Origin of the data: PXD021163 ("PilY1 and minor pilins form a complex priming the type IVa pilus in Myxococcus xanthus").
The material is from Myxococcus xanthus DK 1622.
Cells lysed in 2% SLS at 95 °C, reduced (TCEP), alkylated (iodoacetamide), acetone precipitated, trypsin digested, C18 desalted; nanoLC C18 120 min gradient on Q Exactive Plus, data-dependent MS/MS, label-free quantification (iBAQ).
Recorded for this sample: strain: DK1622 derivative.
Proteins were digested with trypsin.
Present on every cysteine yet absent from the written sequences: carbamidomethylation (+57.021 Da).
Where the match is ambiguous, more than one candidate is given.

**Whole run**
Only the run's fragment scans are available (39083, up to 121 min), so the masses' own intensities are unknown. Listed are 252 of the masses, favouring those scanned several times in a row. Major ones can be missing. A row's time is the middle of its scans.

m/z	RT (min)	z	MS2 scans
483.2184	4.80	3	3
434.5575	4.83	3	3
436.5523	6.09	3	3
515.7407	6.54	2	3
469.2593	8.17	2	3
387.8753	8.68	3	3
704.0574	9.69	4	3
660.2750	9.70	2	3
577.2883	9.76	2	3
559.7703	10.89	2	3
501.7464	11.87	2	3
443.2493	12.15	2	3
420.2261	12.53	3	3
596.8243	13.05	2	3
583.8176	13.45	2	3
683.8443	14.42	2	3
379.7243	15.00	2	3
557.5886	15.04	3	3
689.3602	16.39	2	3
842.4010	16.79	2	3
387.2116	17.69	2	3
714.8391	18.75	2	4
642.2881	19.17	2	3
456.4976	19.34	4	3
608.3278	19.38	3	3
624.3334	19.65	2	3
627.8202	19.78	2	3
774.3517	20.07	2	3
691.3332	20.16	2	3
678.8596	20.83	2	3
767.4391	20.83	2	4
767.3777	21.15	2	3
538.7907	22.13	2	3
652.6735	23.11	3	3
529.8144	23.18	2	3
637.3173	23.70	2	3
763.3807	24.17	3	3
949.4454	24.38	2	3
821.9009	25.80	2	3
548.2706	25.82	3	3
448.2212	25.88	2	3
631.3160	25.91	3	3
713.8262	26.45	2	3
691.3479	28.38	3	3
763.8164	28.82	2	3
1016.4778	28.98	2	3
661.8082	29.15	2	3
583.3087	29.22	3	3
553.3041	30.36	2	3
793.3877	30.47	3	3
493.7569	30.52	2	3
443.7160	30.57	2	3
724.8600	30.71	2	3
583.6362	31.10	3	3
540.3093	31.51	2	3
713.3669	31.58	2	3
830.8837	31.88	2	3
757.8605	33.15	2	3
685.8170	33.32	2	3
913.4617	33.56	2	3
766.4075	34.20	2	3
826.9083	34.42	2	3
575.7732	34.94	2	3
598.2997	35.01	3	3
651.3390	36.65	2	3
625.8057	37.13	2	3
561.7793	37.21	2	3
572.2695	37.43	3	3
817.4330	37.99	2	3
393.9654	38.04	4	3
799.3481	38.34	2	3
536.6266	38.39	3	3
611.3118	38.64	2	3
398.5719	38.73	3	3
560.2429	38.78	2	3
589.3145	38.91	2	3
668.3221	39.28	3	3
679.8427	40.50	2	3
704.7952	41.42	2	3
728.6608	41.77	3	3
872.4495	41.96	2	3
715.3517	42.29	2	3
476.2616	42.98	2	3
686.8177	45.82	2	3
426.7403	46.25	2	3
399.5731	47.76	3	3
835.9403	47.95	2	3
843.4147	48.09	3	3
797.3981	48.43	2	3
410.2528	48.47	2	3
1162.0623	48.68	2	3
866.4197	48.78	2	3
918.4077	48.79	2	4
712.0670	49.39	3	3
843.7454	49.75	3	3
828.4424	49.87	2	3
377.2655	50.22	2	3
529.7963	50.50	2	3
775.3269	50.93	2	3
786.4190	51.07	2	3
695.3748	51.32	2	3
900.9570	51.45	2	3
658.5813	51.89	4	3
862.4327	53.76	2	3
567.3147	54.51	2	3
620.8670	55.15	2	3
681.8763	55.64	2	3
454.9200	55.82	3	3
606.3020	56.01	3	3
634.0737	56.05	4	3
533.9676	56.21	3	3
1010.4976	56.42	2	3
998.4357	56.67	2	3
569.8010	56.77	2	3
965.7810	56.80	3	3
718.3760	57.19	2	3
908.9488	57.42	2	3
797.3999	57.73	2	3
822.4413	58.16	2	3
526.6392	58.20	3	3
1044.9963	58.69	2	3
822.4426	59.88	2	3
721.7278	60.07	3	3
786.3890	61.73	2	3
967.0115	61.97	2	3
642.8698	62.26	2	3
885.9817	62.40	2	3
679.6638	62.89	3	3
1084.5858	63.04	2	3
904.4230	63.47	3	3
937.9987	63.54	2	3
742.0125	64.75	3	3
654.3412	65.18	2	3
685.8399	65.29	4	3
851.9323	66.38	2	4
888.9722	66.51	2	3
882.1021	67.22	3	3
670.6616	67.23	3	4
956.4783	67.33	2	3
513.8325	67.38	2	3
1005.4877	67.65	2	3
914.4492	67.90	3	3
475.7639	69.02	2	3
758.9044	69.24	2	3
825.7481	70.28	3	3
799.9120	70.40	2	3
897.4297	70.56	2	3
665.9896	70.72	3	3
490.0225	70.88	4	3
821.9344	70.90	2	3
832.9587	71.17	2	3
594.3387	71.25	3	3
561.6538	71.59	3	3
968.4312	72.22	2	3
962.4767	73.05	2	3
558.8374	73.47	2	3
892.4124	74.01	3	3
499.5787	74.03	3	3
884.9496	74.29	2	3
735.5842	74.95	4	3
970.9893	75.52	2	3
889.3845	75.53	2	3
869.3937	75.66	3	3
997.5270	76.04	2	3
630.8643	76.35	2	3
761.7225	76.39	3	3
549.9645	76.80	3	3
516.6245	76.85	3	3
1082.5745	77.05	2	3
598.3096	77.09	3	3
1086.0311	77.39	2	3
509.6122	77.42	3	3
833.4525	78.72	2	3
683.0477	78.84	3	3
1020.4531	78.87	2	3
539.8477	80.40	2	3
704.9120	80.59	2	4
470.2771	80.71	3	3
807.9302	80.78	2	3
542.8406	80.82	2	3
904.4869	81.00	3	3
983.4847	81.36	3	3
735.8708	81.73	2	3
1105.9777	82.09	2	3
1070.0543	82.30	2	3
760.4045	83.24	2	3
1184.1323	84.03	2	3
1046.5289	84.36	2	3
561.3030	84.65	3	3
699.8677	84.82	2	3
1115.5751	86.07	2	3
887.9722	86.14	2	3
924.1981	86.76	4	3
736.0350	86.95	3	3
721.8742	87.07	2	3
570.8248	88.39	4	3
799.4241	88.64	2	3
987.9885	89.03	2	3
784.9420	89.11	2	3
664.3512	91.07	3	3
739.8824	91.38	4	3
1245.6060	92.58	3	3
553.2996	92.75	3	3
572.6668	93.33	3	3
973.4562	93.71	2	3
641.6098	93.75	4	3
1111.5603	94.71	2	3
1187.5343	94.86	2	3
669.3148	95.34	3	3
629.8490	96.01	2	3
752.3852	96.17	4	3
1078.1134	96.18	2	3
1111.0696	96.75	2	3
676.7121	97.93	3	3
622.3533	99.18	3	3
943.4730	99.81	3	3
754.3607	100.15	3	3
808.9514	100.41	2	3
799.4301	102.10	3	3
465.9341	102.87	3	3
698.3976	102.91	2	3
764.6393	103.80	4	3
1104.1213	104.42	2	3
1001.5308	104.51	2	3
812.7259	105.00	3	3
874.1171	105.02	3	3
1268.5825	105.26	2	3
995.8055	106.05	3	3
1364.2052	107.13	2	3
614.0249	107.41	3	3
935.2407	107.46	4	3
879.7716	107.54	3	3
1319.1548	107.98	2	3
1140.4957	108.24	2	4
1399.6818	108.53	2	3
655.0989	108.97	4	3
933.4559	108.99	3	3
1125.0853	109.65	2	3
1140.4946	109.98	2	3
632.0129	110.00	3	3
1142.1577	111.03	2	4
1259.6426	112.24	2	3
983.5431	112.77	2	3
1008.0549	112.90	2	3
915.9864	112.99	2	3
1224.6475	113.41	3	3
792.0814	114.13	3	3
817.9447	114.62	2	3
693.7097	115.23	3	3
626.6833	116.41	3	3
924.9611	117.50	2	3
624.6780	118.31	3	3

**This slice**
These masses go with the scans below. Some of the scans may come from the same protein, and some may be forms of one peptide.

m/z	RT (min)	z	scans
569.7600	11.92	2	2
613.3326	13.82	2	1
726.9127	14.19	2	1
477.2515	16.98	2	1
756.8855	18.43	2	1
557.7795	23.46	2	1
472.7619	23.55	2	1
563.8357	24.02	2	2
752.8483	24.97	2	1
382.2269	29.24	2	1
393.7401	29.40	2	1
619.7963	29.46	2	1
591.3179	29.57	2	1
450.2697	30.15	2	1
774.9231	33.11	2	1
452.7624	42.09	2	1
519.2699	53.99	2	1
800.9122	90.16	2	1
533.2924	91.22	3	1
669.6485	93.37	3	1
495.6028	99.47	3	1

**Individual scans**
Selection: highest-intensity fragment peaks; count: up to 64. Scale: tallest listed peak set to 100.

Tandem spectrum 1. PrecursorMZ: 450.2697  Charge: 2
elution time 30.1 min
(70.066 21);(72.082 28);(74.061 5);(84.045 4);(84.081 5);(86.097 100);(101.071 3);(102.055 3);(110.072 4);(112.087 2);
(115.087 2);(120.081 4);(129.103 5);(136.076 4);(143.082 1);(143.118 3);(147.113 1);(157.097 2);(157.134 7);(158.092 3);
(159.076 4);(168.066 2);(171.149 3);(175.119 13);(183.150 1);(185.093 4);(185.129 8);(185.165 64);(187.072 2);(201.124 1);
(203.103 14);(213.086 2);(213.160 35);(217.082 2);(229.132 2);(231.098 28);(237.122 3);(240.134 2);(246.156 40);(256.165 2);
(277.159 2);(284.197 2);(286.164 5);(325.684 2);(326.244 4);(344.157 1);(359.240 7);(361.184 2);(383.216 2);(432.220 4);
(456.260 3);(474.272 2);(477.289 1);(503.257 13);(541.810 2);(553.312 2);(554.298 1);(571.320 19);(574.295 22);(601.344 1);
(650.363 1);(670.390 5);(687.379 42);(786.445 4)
Hits:
1. IVLAAADAR, probability 99%
Protein: Conserved domain protein (MXAN_1732, Q1DBJ1)
Peak assignments: 86.097 imm(L/I) | 185.165 a2 | 687.379 y7 | 246.156 y2 | 213.160 b2 | 72.082 imm(V) | 574.295 y6 | 503.257 y5 | 175.119 y1 | 185.129 internal LA | 157.134 internal LA-CO | 432.220 y4 | 159.076 internal AD-CO | 326.244 b3 | 786.445 y8 | 158.092 y1-NH3 | 256.165 internal LAA | 112.087 imm(R-NH3) | 187.072 internal AD | 361.184 y3 | 229.132 y2-NH3 | 115.087 internal AA-CO | 284.197 internal VLA | 143.082 internal AA | 344.157 y3-NH3

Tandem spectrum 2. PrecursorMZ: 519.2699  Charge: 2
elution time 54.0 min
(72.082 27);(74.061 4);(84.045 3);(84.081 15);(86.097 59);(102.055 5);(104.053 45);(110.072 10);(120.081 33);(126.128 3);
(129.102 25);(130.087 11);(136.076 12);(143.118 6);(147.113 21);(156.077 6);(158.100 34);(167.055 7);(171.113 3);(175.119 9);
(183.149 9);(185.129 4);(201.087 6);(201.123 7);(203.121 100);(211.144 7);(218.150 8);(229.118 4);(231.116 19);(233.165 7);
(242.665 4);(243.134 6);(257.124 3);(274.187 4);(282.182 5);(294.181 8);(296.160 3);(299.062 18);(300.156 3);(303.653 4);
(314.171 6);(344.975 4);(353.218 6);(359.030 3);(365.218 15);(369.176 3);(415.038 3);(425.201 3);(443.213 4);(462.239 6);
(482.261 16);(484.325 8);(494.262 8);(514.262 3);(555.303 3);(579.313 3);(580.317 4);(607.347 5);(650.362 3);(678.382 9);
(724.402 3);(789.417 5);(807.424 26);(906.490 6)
Hits:
1. MVEALEFAK, probability 99%
Protein: Conserved domain protein (MXAN_1732, Q1DBJ1)
Peak assignments: 203.121 a2 | 86.097 imm(L/I) | 104.053 imm(M) | 120.081 imm(F) | 72.082 imm(V) | 807.424 y7 | 129.102 y1-H2O | 147.113 y1 | 231.116 b2 | 365.218 y3 | 84.081 imm(K-NH3) | 130.087 y1-NH3 | 678.382 y6 | 218.150 y2 | 494.262 y4 | 201.123 y2-NH3 | 314.171 internal EAL | 906.490 y8 | 243.134 internal LE | 201.087 internal EA | 607.347 y5 | 102.055 imm(E) | 789.417 y7-H2O | 443.213 internal EALE | 229.118 internal VE | 185.129 internal AL | 84.045 imm(E-H2O) | 296.160 internal EAL-H2O | 300.156 internal VEA

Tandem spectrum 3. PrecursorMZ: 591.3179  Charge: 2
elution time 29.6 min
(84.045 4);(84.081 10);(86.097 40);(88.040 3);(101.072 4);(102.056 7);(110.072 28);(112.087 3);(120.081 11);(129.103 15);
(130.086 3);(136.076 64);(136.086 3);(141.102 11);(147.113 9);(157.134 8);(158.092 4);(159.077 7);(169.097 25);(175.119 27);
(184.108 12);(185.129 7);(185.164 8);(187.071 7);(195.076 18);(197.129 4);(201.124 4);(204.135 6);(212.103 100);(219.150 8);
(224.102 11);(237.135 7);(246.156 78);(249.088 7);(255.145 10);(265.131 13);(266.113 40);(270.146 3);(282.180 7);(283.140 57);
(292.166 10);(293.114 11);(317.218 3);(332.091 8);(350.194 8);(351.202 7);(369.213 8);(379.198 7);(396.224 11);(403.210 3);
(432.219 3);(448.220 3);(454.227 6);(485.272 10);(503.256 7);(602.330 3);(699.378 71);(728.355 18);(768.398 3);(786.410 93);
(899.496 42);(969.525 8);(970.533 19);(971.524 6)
Hits:
1. NPAISPVAADAR, probability 99%
Protein: Conserved domain protein (MXAN_1732, Q1DBJ1)
Peak assignments: 212.103 b2 | 786.410 y8 | 246.156 y2 | 699.378 y7 | 283.140 b3 | 899.496 y9 | 266.113 b3-NH3 | 86.097 imm(L/I) | 175.119 y1 | 169.097 internal PA | 970.533 y10 | 195.076 b2-NH3 | 265.131 b3-H2O | 184.108 a2 | 141.102 internal PA-CO | 396.224 b4 | 255.145 a3 | 350.194 y7 2+ | 157.134 internal AI-CO | 369.213 internal PAIS | 282.180 internal PAI | 503.256 y5 | 187.071 internal AD | 185.129 internal AI | 379.198 b4-NH3 | 159.077 internal AD-CO | 454.227 internal PVAAD | 201.124 internal IS | 197.129 internal PV | 158.092 y1-NH3 | 768.398 y8-H2O | 432.219 y4 | 88.040 imm(D) | 112.087 imm(R-NH3) | 602.330 y6

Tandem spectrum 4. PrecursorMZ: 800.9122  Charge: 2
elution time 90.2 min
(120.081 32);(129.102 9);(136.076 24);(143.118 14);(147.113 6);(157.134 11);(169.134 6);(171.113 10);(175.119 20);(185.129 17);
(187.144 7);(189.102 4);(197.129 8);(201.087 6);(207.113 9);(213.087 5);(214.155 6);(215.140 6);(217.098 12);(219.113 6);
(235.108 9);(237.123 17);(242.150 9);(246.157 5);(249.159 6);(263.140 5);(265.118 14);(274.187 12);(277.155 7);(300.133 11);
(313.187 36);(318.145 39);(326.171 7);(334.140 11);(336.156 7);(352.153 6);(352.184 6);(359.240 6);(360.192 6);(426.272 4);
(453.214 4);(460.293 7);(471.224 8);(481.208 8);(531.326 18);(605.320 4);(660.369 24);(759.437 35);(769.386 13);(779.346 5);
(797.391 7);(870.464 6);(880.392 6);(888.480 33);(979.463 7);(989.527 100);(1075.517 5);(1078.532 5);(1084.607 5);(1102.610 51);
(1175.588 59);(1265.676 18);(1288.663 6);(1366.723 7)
Hits:
1. FSTYLTEVEATLAR, probability 99%
Protein: Conserved domain protein (MXAN_1732, Q1DBJ1)
Peak assignments: 989.527 y9 | 1102.610 y10 | 318.145 b3-H2O | 759.437 y7 | 888.480 y8 | 120.081 imm(F) | 136.076 imm(Y) | 660.369 y6 | 175.119 y1 | 1265.676 y11 | 531.326 y5 | 237.123 internal TY-CO | 265.118 internal TY | 217.098 b2-H2O | 334.140 internal STY-H2O | 207.113 a2 | 235.108 b2 | 197.129 internal LT-H2O | 481.208 b4-H2O | 460.293 y4 | 336.156 b3 | 1366.723 y12 | 187.144 internal LT-CO | 277.155 internal YL | 352.153 internal STY | 201.087 internal EA | 249.159 internal YL-CO | 870.464 y8-H2O | 359.240 y3 | 215.140 internal LT | 1084.607 y10-H2O | 246.157 y2
Likely co-fragmented peptide: ALQLPVVTGTEWMR/2 at m/z 800.93, with 185.129 b2 | 313.187 b3 | 426.272 b4 | 779.346 y6 | 979.463 y8 | 1078.532 y9 | 1175.588 y10

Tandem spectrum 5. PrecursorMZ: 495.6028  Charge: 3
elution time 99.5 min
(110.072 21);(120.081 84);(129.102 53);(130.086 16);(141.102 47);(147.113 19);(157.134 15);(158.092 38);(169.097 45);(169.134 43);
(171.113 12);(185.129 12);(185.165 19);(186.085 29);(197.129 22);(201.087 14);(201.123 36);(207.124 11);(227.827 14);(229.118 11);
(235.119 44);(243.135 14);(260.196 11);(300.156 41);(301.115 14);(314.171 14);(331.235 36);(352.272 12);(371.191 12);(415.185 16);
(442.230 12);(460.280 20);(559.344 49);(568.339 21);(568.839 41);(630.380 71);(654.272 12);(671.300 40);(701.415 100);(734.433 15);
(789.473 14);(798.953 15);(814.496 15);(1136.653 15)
Hits:
1. NADLDAALAAVEALK, probability 99%
Protein: Conserved domain protein (MXAN_1732, Q1DBJ1)
Peak assignments: 701.415 y7 | 630.380 y6 | 129.102 y1-H2O | 559.344 y5 | 300.156 internal ADL | 671.300 b7 | 158.092 a2 | 331.235 y3 | 186.085 b2 | 460.280 y4 | 147.113 y1 | 130.086 y1-NH3 | 814.496 y8 | 314.171 internal EAL | 301.115 b3 | 654.272 b7-NH3 | 371.191 internal LDAA | 260.196 y2

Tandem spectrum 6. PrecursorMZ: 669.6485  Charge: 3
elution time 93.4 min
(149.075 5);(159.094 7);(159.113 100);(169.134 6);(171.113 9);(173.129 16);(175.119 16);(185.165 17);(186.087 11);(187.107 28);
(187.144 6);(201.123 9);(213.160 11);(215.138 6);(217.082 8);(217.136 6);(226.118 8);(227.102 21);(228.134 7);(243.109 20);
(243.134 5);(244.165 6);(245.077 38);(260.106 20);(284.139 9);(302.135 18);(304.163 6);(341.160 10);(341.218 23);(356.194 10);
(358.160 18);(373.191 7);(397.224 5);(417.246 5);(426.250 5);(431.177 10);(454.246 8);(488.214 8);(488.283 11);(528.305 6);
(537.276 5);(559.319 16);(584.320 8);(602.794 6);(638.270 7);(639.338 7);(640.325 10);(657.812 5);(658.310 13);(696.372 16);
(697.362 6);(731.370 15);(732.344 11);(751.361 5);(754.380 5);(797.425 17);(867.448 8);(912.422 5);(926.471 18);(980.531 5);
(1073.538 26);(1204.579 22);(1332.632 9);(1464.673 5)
Hits:
1. SVDEIMQMFETHAALER, probability 99%
Protein: Conserved domain protein (MXAN_1732, Q1DBJ1)
Peak assignments: 159.113 a2 | 245.077 internal DE | 187.107 b2 | 1073.538 y9 | 1204.579 y10 | 260.106 internal MQ | 358.160 internal DEI | 302.135 b3 | 926.471 y8 | 797.425 y7 | 696.372 y6 | 175.119 y1 | 559.319 y5 | 658.310 y11-NH3 2+ | 488.283 y4 | 732.344 y12 2+ | 431.177 b4 | 1332.632 y11 | 217.082 internal DE-CO | 373.191 internal IMQ | 215.138 internal EI-CO | 602.794 y10 2+ | 304.163 y2 | 657.812 y11-H2O 2+ | 243.134 internal EI | 417.246 y3 | 537.276 y9 2+
Likely co-fragmented peptide: IVQWGPWLGGQP/2 at m/z 669.35, with 213.160 b2 | 341.218 b3 | 584.320 b5 | 867.448 b7 | 980.531 b8

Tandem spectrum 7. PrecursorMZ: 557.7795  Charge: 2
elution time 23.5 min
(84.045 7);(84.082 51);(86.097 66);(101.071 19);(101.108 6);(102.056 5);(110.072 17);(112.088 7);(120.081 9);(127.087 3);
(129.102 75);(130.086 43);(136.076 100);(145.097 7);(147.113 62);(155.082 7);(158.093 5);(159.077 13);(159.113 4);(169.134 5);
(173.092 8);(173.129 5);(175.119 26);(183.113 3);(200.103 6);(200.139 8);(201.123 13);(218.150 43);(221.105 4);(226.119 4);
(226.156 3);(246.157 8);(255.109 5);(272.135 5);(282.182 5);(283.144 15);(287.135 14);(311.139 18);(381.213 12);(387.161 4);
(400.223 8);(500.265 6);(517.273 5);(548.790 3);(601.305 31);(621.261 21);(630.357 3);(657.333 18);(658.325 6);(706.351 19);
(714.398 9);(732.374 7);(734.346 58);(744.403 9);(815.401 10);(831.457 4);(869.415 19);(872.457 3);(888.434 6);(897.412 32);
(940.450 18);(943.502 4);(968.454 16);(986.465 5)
Hits:
1. DRDYALYAK, probability 99%
Protein: Conserved domain protein (MXAN_1732, Q1DBJ1)
Peak assignments: 136.076 imm(Y) | 129.102 y1-H2O | 86.097 imm(L/I) | 147.113 y1 | 734.346 b6 | 84.082 imm(K-NH3) | 218.150 y2 | 130.086 y1-NH3 | 897.412 b7 | 621.261 b5 | 869.415 a7 | 706.351 a6 | 311.139 b5 2+ | 940.450 a8 | 968.454 b8 | 201.123 y2-NH3 | 381.213 y3 | 200.139 y2-H2O | 112.088 imm(R-NH3) | 500.265 y8 2+ | 101.108 imm(K) | 272.135 b2 | 255.109 b2-NH3 | 387.161 b3

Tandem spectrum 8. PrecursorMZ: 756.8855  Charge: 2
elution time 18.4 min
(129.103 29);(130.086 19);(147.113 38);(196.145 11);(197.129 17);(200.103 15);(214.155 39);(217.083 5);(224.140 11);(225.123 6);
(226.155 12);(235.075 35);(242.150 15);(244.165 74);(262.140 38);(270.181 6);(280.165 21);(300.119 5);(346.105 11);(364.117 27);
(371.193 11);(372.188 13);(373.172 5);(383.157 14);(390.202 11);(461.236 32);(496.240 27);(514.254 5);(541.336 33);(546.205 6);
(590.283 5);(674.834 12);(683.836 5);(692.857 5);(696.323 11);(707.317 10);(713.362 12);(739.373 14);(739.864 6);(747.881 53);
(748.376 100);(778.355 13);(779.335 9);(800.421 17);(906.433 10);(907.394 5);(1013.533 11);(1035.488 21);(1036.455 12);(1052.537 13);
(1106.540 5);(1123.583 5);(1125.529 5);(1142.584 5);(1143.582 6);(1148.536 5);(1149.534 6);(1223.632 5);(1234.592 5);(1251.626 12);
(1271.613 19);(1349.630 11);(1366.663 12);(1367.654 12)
Hits:
1. QLEEGRPLEAQDK, probability 99%
Protein: Conserved domain protein (MXAN_1732, Q1DBJ1)
Peak assignments: 748.376 prec-NH3 2+ | 747.881 prec-H2O 2+ | 214.155 a2 | 262.140 y2 | 147.113 y1 | 461.236 y4 | 129.103 y1-H2O | 1271.613 y11 | 130.086 y1-NH3 | 800.421 y7 | 200.103 internal AQ | 242.150 b2 | 1052.537 b9 | 372.188 y3-H2O | 1251.626 b11 | 674.834 b12-H2O 2+ | 713.362 b6 | 1366.663 b12 | 1013.533 y9 | 371.193 b3 | 1349.630 b12-NH3 | 390.202 y3 | 224.140 b2-H2O | 696.323 b6-NH3 | 225.123 b2-NH3 | 1143.582 y10 13C | 692.857 y12 2+ | 1142.584 y10 | 1106.540 b10-NH3 | 373.172 y3-NH3 | 683.836 b12 2+ | 1123.583 b10 | 590.283 y5 | 1234.592 b11-NH3 | 1223.632 a11
Likely co-fragmented peptide: M[Oxidation]SELEQACSAGNAK/2 at m/z 756.33, with 235.075 b2 | 364.117 b3 | 707.317 y7 | 778.355 y8 | 1148.536 y11

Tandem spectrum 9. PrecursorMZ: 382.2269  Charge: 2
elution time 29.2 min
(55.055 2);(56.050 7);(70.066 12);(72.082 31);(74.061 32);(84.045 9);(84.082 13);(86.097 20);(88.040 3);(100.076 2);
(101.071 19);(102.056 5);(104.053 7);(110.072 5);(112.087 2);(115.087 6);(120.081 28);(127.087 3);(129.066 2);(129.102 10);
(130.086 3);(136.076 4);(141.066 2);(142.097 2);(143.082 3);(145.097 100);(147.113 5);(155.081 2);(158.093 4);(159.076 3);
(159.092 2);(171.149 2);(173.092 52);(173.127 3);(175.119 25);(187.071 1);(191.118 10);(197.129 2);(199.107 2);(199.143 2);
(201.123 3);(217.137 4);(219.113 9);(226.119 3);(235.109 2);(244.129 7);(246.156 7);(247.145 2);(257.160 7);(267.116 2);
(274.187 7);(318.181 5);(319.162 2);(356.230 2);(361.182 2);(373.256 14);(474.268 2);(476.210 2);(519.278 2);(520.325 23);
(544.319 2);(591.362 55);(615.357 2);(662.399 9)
Hits:
1. TAAFVVR, probability 99%
Protein: Conserved domain protein (MXAN_1732, Q1DBJ1)
Peak assignments: 145.097 a2 | 591.362 y5 | 173.092 b2 | 74.061 a1 | 72.082 imm(V) | 120.081 imm(F) | 175.119 y1 | 520.325 y4 | 373.256 y3 | 191.118 internal AF-CO | 662.399 y6 | 219.113 internal AF | 257.160 y2-NH3 | 274.187 y2 | 244.129 b3 | 115.087 internal AA-CO | 318.181 internal AFV | 158.093 y1-NH3 | 143.082 internal AA | 226.119 b3-H2O | 199.143 internal VV | 356.230 y3-NH3 | 171.149 internal VV-CO | 155.081 b2-H2O | 247.145 internal FV | 112.087 imm(R-NH3)

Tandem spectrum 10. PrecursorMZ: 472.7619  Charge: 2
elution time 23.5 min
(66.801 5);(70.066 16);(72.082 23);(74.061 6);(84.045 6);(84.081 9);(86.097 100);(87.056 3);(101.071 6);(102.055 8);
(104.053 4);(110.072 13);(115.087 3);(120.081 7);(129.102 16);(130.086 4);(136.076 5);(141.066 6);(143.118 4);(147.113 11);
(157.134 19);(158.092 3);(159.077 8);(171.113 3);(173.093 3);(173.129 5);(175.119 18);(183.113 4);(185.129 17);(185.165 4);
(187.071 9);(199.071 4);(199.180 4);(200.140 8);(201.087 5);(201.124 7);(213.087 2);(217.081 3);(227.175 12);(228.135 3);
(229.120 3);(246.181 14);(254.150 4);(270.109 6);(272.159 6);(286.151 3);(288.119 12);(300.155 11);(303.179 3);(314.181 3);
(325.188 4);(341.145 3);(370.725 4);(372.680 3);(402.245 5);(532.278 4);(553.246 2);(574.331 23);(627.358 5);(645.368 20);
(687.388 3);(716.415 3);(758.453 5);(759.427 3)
Hits:
1. ADLATAVQR, probability 99%
Protein: Conserved domain protein (MXAN_1732, Q1DBJ1)
Peak assignments: 86.097 imm(L/I) | 574.331 y5 | 72.082 imm(V) | 645.368 y6 | 157.134 internal LA-CO | 175.119 y1 | 185.129 internal LA | 300.155 b3 | 187.071 b2 | 159.077 a2 | 200.140 internal VQ-CO | 201.124 internal DL-CO | 84.045 imm(Q-NH3) | 101.071 imm(Q) | 74.061 imm(T) | 272.159 a3 | 758.453 y7 | 402.245 y3 | 627.358 y6-H2O | 143.118 internal AV-CO | 370.725 y7-H2O 2+ | 158.092 y1-NH3 | 171.113 internal AV | 173.093 internal AT | 286.151 y2-NH3 | 303.179 y2 | 314.181 y6-H2O 2+ | 229.120 internal DL | 228.135 internal VQ

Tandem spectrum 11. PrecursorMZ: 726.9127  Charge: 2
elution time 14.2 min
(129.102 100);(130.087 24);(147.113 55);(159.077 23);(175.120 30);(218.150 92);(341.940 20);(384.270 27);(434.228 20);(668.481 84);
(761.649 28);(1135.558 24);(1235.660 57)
Hits:
1. VKRPAPEQLSEAK, probability 90%
Protein: Conserved domain protein (MXAN_1732, Q1DBJ1)
Peak assignments: 129.102 y1-H2O | 218.150 y2 | 1235.660 b11 | 147.113 y1 | 384.270 b3 | 130.087 y1-NH3 | 434.228 y4

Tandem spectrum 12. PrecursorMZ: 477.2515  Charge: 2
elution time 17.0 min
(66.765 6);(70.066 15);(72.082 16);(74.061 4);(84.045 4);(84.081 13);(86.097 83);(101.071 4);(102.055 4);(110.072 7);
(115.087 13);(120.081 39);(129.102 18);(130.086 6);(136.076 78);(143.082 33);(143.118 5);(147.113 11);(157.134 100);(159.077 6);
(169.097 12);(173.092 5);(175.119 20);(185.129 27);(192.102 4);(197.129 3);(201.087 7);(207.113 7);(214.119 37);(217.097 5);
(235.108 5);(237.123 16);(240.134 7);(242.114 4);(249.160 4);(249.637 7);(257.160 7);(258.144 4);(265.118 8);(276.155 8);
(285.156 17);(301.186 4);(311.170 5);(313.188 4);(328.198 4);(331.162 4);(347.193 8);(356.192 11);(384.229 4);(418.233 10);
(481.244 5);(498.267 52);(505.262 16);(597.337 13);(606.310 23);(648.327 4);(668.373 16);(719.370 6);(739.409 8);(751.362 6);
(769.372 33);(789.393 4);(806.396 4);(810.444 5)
Hits:
1. ALYTSAAEK, probability 99%
Protein: Conserved domain protein (MXAN_1732, Q1DBJ1)
Peak assignments: 157.134 a2 | 86.097 imm(L/I) | 136.076 imm(Y) | 769.372 y7 | 185.129 b2 | 606.310 y6 | 129.102 y1-H2O | 505.262 y5 | 237.123 internal YT-CO | 84.081 imm(K-NH3) | 147.113 y1 | 418.233 y4 | 347.193 y3 | 276.155 y2 | 265.118 internal YT | 201.087 internal AE | 159.077 internal SA | 751.362 y7-H2O | 130.086 y1-NH3 | 173.092 internal AE-CO | 258.144 y2-H2O | 74.061 imm(T) | 331.162 internal TSAA | 84.045 imm(E-H2O) | 102.055 imm(E)
Likely co-fragmented peptide: AAAAAVPPER/2 at m/z 476.76, with 143.082 b2 | 175.119 y1 | 214.119 b3 | 285.156 b4 | 356.192 b5 | 498.267 y4 | 597.337 y5 | 668.373 y6 | 739.409 y7 | 810.444 y8

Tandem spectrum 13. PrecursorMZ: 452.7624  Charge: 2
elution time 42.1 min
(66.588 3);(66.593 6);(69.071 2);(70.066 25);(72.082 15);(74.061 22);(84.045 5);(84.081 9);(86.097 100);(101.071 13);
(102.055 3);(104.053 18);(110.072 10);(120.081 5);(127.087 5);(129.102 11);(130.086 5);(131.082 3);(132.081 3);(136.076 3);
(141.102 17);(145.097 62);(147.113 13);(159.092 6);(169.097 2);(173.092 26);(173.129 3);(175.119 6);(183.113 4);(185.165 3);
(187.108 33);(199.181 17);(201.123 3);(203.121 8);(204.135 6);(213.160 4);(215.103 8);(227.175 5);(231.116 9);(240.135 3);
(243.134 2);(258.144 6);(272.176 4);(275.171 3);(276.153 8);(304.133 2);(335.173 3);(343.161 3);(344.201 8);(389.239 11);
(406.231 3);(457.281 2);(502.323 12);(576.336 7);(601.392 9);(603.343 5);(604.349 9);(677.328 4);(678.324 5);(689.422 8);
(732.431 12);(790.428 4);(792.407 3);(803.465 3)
Hits:
1. TAMVILEK, probability 99%
Protein: Conserved domain protein (MXAN_1732, Q1DBJ1)
Peak assignments: 86.097 imm(L/I) | 145.097 a2 | 173.092 b2 | 74.061 a1 | 104.053 imm(M) | 199.181 internal IL-CO | 72.082 imm(V) | 147.113 y1 | 732.431 y6 | 502.323 y4 | 129.102 y1-H2O | 389.239 y3 | 84.081 imm(K-NH3) | 231.116 internal MV | 601.392 y5 | 344.201 internal MVI | 203.121 internal MV-CO | 276.153 y2 | 258.144 y2-H2O | 84.045 imm(E-H2O) | 130.086 y1-NH3 | 227.175 internal IL | 213.160 internal VI | 803.465 y7 | 185.165 internal VI-CO | 102.055 imm(E) | 304.133 b3 | 243.134 internal LE | 457.281 internal MVIL

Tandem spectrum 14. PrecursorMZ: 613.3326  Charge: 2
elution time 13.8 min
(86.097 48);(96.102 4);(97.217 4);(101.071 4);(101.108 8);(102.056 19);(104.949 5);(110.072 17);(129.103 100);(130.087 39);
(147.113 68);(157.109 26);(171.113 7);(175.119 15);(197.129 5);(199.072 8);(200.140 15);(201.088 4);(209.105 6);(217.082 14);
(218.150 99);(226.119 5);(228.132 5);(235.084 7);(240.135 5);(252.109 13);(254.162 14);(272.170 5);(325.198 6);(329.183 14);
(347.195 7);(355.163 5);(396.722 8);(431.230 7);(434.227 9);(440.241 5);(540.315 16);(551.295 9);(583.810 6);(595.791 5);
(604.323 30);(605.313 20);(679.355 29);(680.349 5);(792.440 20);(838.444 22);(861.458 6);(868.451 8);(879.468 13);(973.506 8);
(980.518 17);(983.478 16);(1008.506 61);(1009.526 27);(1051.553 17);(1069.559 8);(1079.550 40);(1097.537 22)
Relative to scan 11, this peptide measures about 227.16 Da lighter. Recurring here: scan 11's y1, y2 and y4. Shifted by that mass: scan 11's b11 to 1008.506 (b9 here).
Hits:
1. RPAPEQLSEAK, probability 99%
Protein: Conserved domain protein (MXAN_1732, Q1DBJ1)
Peak assignments: 129.103 y1-H2O | 218.150 y2 | 147.113 y1 | 1008.506 b9 | 86.097 imm(L/I) | 1079.550 b10 | 130.087 y1-NH3 | 604.323 prec-H2O 2+ | 679.355 b6 | 792.440 b7 | 102.056 imm(E) | 980.518 a9 | 1051.553 y10-H2O | 200.140 y2-H2O | 254.162 b2 | 217.082 internal SE | 329.183 y3-H2O | 879.468 b8 | 551.295 b5 | 434.227 y4 | 396.722 b7 2+ | 101.108 imm(K) | 1069.559 y10 | 199.072 internal SE-H2O | 347.195 y3 | 431.230 b8-H2O 2+ | 325.198 b3 | 861.458 b8-H2O | 440.241 b8 2+ | 355.163 internal PEQ | 201.088 internal EA | 101.071 imm(Q)

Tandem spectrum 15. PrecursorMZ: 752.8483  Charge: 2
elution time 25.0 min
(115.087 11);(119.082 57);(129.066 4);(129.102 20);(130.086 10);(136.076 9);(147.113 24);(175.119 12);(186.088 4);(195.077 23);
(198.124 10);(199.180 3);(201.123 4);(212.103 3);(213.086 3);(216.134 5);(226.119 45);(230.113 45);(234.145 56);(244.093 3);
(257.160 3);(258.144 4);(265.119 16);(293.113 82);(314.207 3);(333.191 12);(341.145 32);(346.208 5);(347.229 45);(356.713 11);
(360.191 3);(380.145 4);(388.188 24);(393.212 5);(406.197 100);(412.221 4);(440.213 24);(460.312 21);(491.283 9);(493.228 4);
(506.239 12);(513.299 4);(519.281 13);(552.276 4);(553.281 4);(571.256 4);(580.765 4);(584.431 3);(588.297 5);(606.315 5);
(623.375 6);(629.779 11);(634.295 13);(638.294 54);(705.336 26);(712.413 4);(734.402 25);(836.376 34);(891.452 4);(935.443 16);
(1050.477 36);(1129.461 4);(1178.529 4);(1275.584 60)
Hits:
1. TQPQDVMAQCAQK, probability 99%
Protein: Conserved domain protein (MXAN_1732, Q1DBJ1)
Peak assignments: 1275.584 y11 | 638.294 y11 2+ | 230.113 b2 | 1050.477 y9 | 836.376 y7 | 341.145 internal PQD | 705.336 y6 | 147.113 y1 | 440.213 internal PQDV | 129.102 y1-H2O | 935.443 y8 | 634.295 y5 | 506.239 y4 | 629.779 y11-NH3 2+ | 130.086 y1-NH3 | 346.208 y3 | 580.765 y10-H2O 2+ | 571.256 internal PQDVM | 258.144 y2-NH3 | 1178.529 y10 | 212.103 b2-H2O | 257.160 y2-H2O | 213.086 b2-NH3

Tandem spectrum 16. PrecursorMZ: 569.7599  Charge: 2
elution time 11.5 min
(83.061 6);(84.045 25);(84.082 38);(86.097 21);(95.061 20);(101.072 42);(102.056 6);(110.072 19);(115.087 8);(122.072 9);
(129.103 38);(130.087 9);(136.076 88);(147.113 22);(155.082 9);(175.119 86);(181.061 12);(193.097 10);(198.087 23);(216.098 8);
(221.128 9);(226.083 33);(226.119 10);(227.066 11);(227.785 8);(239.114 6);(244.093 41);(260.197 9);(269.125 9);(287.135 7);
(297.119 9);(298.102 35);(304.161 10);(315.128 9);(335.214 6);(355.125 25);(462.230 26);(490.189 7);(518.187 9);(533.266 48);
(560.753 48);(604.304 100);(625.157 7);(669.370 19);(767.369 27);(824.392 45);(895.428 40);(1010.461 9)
Hits:
1. QDAGYAASAER, probability 99%
Protein: Conserved domain protein (MXAN_1732, Q1DBJ1)
Peak assignments: 604.304 y6 | 136.076 imm(Y) | 175.119 y1 | 533.266 y5 | 560.753 prec-H2O 2+ | 824.392 y8 | 101.072 a1 | 244.093 b2 | 895.428 y9 | 298.102 b3-NH3 | 226.083 b2-H2O | 767.369 y7 | 462.230 y4 | 355.125 b4-NH3 | 84.045 imm(E-H2O) | 227.066 b2-NH3 | 304.161 y2 | 518.187 b5-NH3 | 1010.461 y10 | 297.119 b3-H2O | 315.128 b3 | 216.098 a2 | 287.135 a3 | 102.056 imm(E)

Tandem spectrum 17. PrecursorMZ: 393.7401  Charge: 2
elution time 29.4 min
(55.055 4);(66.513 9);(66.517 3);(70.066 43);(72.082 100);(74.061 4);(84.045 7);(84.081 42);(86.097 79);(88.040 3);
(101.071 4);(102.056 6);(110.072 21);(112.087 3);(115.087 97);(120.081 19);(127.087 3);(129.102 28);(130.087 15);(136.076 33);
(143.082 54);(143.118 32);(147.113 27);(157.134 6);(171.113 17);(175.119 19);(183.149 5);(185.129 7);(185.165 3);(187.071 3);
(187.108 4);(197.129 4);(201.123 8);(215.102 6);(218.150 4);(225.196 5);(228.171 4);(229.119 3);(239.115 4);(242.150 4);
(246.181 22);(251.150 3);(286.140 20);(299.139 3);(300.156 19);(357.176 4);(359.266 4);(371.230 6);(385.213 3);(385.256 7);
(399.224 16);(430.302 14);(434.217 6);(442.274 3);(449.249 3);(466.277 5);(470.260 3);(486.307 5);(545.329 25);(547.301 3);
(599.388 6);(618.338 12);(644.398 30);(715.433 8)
Hits:
1. AAVDALVK, probability 99%
Protein: Conserved domain protein (MXAN_1732, Q1DBJ1)
Peak assignments: 72.082 imm(V) | 115.087 a2 | 86.097 imm(L/I) | 143.082 b2 | 84.081 imm(K-NH3) | 143.118 internal AV-CO | 644.398 y6 | 129.102 y1-H2O | 147.113 y1 | 545.329 y5 | 246.181 y2 | 286.140 internal AVD | 300.156 internal DAL | 171.113 internal AV | 399.224 internal VDAL | 130.087 y1-NH3 | 430.302 y4 | 715.433 y7 | 185.129 internal AL | 215.102 internal VD | 157.134 internal AL-CO | 359.266 y3 | 187.108 internal VD-CO | 357.176 b4 | 242.150 b3 | 228.171 y2-H2O | 88.040 imm(D) | 187.071 internal DA

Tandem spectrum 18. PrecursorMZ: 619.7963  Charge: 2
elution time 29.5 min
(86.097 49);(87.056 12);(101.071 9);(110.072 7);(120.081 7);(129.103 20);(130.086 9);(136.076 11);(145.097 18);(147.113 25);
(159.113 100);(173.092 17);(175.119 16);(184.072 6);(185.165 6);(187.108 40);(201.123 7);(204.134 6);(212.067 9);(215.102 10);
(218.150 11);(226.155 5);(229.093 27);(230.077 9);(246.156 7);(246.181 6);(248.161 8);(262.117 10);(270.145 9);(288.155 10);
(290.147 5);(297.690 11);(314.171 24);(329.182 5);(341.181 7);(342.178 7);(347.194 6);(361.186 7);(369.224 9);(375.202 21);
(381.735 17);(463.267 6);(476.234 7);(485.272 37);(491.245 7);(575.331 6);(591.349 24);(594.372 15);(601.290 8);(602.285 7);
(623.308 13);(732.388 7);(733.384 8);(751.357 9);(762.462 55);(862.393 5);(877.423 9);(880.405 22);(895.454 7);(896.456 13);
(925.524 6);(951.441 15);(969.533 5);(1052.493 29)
Hits:
1. SVTAEQFEEAK, probability 99%
Protein: Conserved domain protein (MXAN_1732, Q1DBJ1)
Peak assignments: 159.113 a2 | 187.108 b2 | 1052.493 y9 | 147.113 y1 | 880.405 y7 | 129.103 y1-H2O | 951.441 y8 | 623.308 y5 | 218.150 y2 | 288.155 b3 | 130.086 y1-NH3 | 270.145 b3-H2O | 751.357 y6 | 101.071 imm(Q) | 476.234 y4 | 120.081 imm(F) | 201.123 y2-NH3 | 341.181 b4-H2O | 347.194 y3 | 862.393 y7-H2O | 329.182 y3-H2O
Likely co-fragmented peptide: NNIYIQTGEGK/2 at m/z 618.81, with 204.134 y2 | 229.093 b2 | 342.178 b3 | 491.245 y5 | 732.388 y7 | 895.454 y8

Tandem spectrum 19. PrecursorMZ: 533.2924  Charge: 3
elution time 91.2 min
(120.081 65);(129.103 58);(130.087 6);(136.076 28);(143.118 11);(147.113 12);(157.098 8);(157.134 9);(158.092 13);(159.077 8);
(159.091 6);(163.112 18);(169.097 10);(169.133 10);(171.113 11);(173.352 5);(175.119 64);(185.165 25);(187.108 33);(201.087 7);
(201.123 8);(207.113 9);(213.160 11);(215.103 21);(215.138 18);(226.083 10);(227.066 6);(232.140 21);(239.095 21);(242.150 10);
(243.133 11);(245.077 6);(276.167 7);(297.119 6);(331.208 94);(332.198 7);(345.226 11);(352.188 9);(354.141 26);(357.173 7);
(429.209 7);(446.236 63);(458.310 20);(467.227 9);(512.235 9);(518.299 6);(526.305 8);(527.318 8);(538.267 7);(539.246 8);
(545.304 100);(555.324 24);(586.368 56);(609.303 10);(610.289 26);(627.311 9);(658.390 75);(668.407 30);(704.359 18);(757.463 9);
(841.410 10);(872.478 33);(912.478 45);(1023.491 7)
Hits:
1. ENAGLAAVDVLVDGVR, probability 99%
Protein: Conserved domain protein (MXAN_1732, Q1DBJ1)
Peak assignments: 545.304 y5 | 331.208 y3 | 658.390 y6 | 175.119 y1 | 446.236 y4 | 129.103 internal GV-CO | 187.108 internal VD-CO | 872.478 y8 | 610.289 b7-NH3 | 354.141 b4-H2O | 185.165 internal VL-CO | 215.103 internal VD | 158.092 y1-NH3 | 171.113 internal GL | 143.118 internal GL-CO | 213.160 internal VL | 242.150 internal AGL | 609.303 b7-H2O | 841.410 b9 | 226.083 b2-H2O | 757.463 y7 | 467.227 b5-H2O | 627.311 b7 | 539.246 b6-NH3 | 157.098 internal GV | 538.267 b6-H2O | 429.209 y4-NH3 | 297.119 b3-H2O | 227.066 b2-NH3

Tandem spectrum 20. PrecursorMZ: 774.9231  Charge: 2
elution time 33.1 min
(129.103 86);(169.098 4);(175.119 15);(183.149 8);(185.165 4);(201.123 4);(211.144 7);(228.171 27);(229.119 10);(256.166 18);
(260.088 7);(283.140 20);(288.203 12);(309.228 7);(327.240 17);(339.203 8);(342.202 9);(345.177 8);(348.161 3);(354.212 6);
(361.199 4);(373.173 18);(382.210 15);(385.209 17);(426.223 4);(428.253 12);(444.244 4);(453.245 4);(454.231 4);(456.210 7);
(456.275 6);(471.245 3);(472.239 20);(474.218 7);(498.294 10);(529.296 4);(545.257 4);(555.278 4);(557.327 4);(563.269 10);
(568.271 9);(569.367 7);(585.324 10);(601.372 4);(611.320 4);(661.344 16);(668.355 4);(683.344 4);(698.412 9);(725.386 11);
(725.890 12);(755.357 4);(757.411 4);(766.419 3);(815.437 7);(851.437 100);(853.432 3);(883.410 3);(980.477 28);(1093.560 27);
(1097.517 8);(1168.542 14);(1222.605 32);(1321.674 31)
Hits:
1. VKVELEPAHEELR, probability 99%
Protein: Conserved domain protein (MXAN_1732, Q1DBJ1)
Peak assignments: 851.437 y7 | 1222.605 y10 | 1321.674 y11 | 980.477 y8 | 228.171 b2 | 1093.560 y9 | 327.240 b3 | 661.344 y11 2+ | 175.119 y1 | 725.890 y12 2+ 13C | 288.203 y2 | 725.386 y12 2+ | 229.119 internal VE | 698.412 b6 | 342.202 internal VEL | 569.367 b5 | 309.228 b3-H2O | 211.144 b2-NH3 | 169.098 internal PA | 683.344 y5 | 426.223 y7 2+ | 201.123 internal VE-CO | 471.245 internal VELE

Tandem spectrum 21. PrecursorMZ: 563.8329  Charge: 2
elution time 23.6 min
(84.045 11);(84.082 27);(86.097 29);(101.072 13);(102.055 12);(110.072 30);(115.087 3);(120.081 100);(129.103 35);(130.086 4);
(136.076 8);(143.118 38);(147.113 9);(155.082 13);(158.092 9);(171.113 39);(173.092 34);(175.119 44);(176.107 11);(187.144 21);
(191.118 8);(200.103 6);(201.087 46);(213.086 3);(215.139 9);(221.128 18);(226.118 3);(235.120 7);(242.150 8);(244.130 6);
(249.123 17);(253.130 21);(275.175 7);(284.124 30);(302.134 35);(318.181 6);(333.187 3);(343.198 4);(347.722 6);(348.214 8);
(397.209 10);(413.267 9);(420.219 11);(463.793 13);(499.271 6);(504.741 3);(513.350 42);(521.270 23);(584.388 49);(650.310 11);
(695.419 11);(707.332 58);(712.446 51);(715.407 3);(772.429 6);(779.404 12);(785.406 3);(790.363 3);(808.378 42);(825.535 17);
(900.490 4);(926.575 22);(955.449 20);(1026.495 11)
Hits:
1. AETLQAPLKR, probability 99%
Protein: Conserved domain protein (MXAN_1732, Q1DBJ1)
Peak assignments: 712.446 y6 | 584.388 y5 | 201.087 b2 | 175.119 y1 | 513.350 y4 | 302.134 b3 | 173.092 a2 | 284.124 b3-H2O | 86.097 imm(L/I) | 84.082 imm(K-NH3) | 926.575 y8 | 825.535 y7 | 463.793 y8 2+ | 101.072 imm(Q) | 102.055 imm(E) | 695.419 y6-NH3 | 84.045 imm(E-H2O) | 397.209 b4-H2O | 158.092 y1-NH3 | 413.267 y7 2+ | 348.214 y6-NH3 2+ | 343.198 internal TLQ
Likely co-fragmented peptide: VAFTGETSTGR/2 at m/z 563.28, with 171.113 b2 | 318.181 b3 | 333.187 y3 | 420.219 y4 | 521.270 y5 | 650.310 y6 | 707.332 y7 | 808.378 y8 | 955.449 y9

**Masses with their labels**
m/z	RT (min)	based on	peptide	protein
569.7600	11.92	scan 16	QDAGYAASAER	Conserved domain protein (Q1DBJ1)
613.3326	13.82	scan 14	RPAPEQLSEAK	Conserved domain protein (Q1DBJ1)
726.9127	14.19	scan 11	VKRPAPEQLSEAK	Conserved domain protein (Q1DBJ1)
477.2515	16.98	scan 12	ALYTSAAEK	Conserved domain protein (Q1DBJ1)
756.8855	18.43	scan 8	QLEEGRPLEAQDK	Conserved domain protein (Q1DBJ1)
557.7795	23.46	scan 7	DRDYALYAK	Conserved domain protein (Q1DBJ1)
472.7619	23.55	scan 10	ADLATAVQR	Conserved domain protein (Q1DBJ1)
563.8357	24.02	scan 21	AETLQAPLKR	Conserved domain protein (Q1DBJ1)
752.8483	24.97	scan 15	TQPQDVMAQCAQK	Conserved domain protein (Q1DBJ1)
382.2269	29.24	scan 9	TAAFVVR	Conserved domain protein (Q1DBJ1)
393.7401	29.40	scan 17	AAVDALVK	Conserved domain protein (Q1DBJ1)
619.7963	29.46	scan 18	SVTAEQFEEAK	Conserved domain protein (Q1DBJ1)
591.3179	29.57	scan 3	NPAISPVAADAR	Conserved domain protein (Q1DBJ1)
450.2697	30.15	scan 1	IVLAAADAR	Conserved domain protein (Q1DBJ1)
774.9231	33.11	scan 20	VKVELEPAHEELR	Conserved domain protein (Q1DBJ1)
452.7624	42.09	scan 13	TAMVILEK	Conserved domain protein (Q1DBJ1)
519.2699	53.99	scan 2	MVEALEFAK	Conserved domain protein (Q1DBJ1)
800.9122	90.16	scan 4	FSTYLTEVEATLAR	Conserved domain protein (Q1DBJ1)
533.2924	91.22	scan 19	ENAGLAAVDVLVDGVR	Conserved domain protein (Q1DBJ1)
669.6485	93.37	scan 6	SVDEIMQMFETHAALER	Conserved domain protein (Q1DBJ1)
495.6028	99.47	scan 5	NADLDAALAAVEALK	Conserved domain protein (Q1DBJ1)

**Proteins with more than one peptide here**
- Scans 1, 2, 3, 4, 5, 6, 7, 8, 9, 10, 11, 12, 13, 14, 15, 16, 17, 18, 19, 20 and 21: 21 peptides of Conserved domain protein (MXAN_1732, Q1DBJ1). These scans cover residues 41-49, 57-71, 150-157, 172-185, 242-254, 286-298, 306-325, 382-400, 409-420, 494-502, 520-528, 561-588, 596-604, 638-646 and 660-698 of its 781 residues.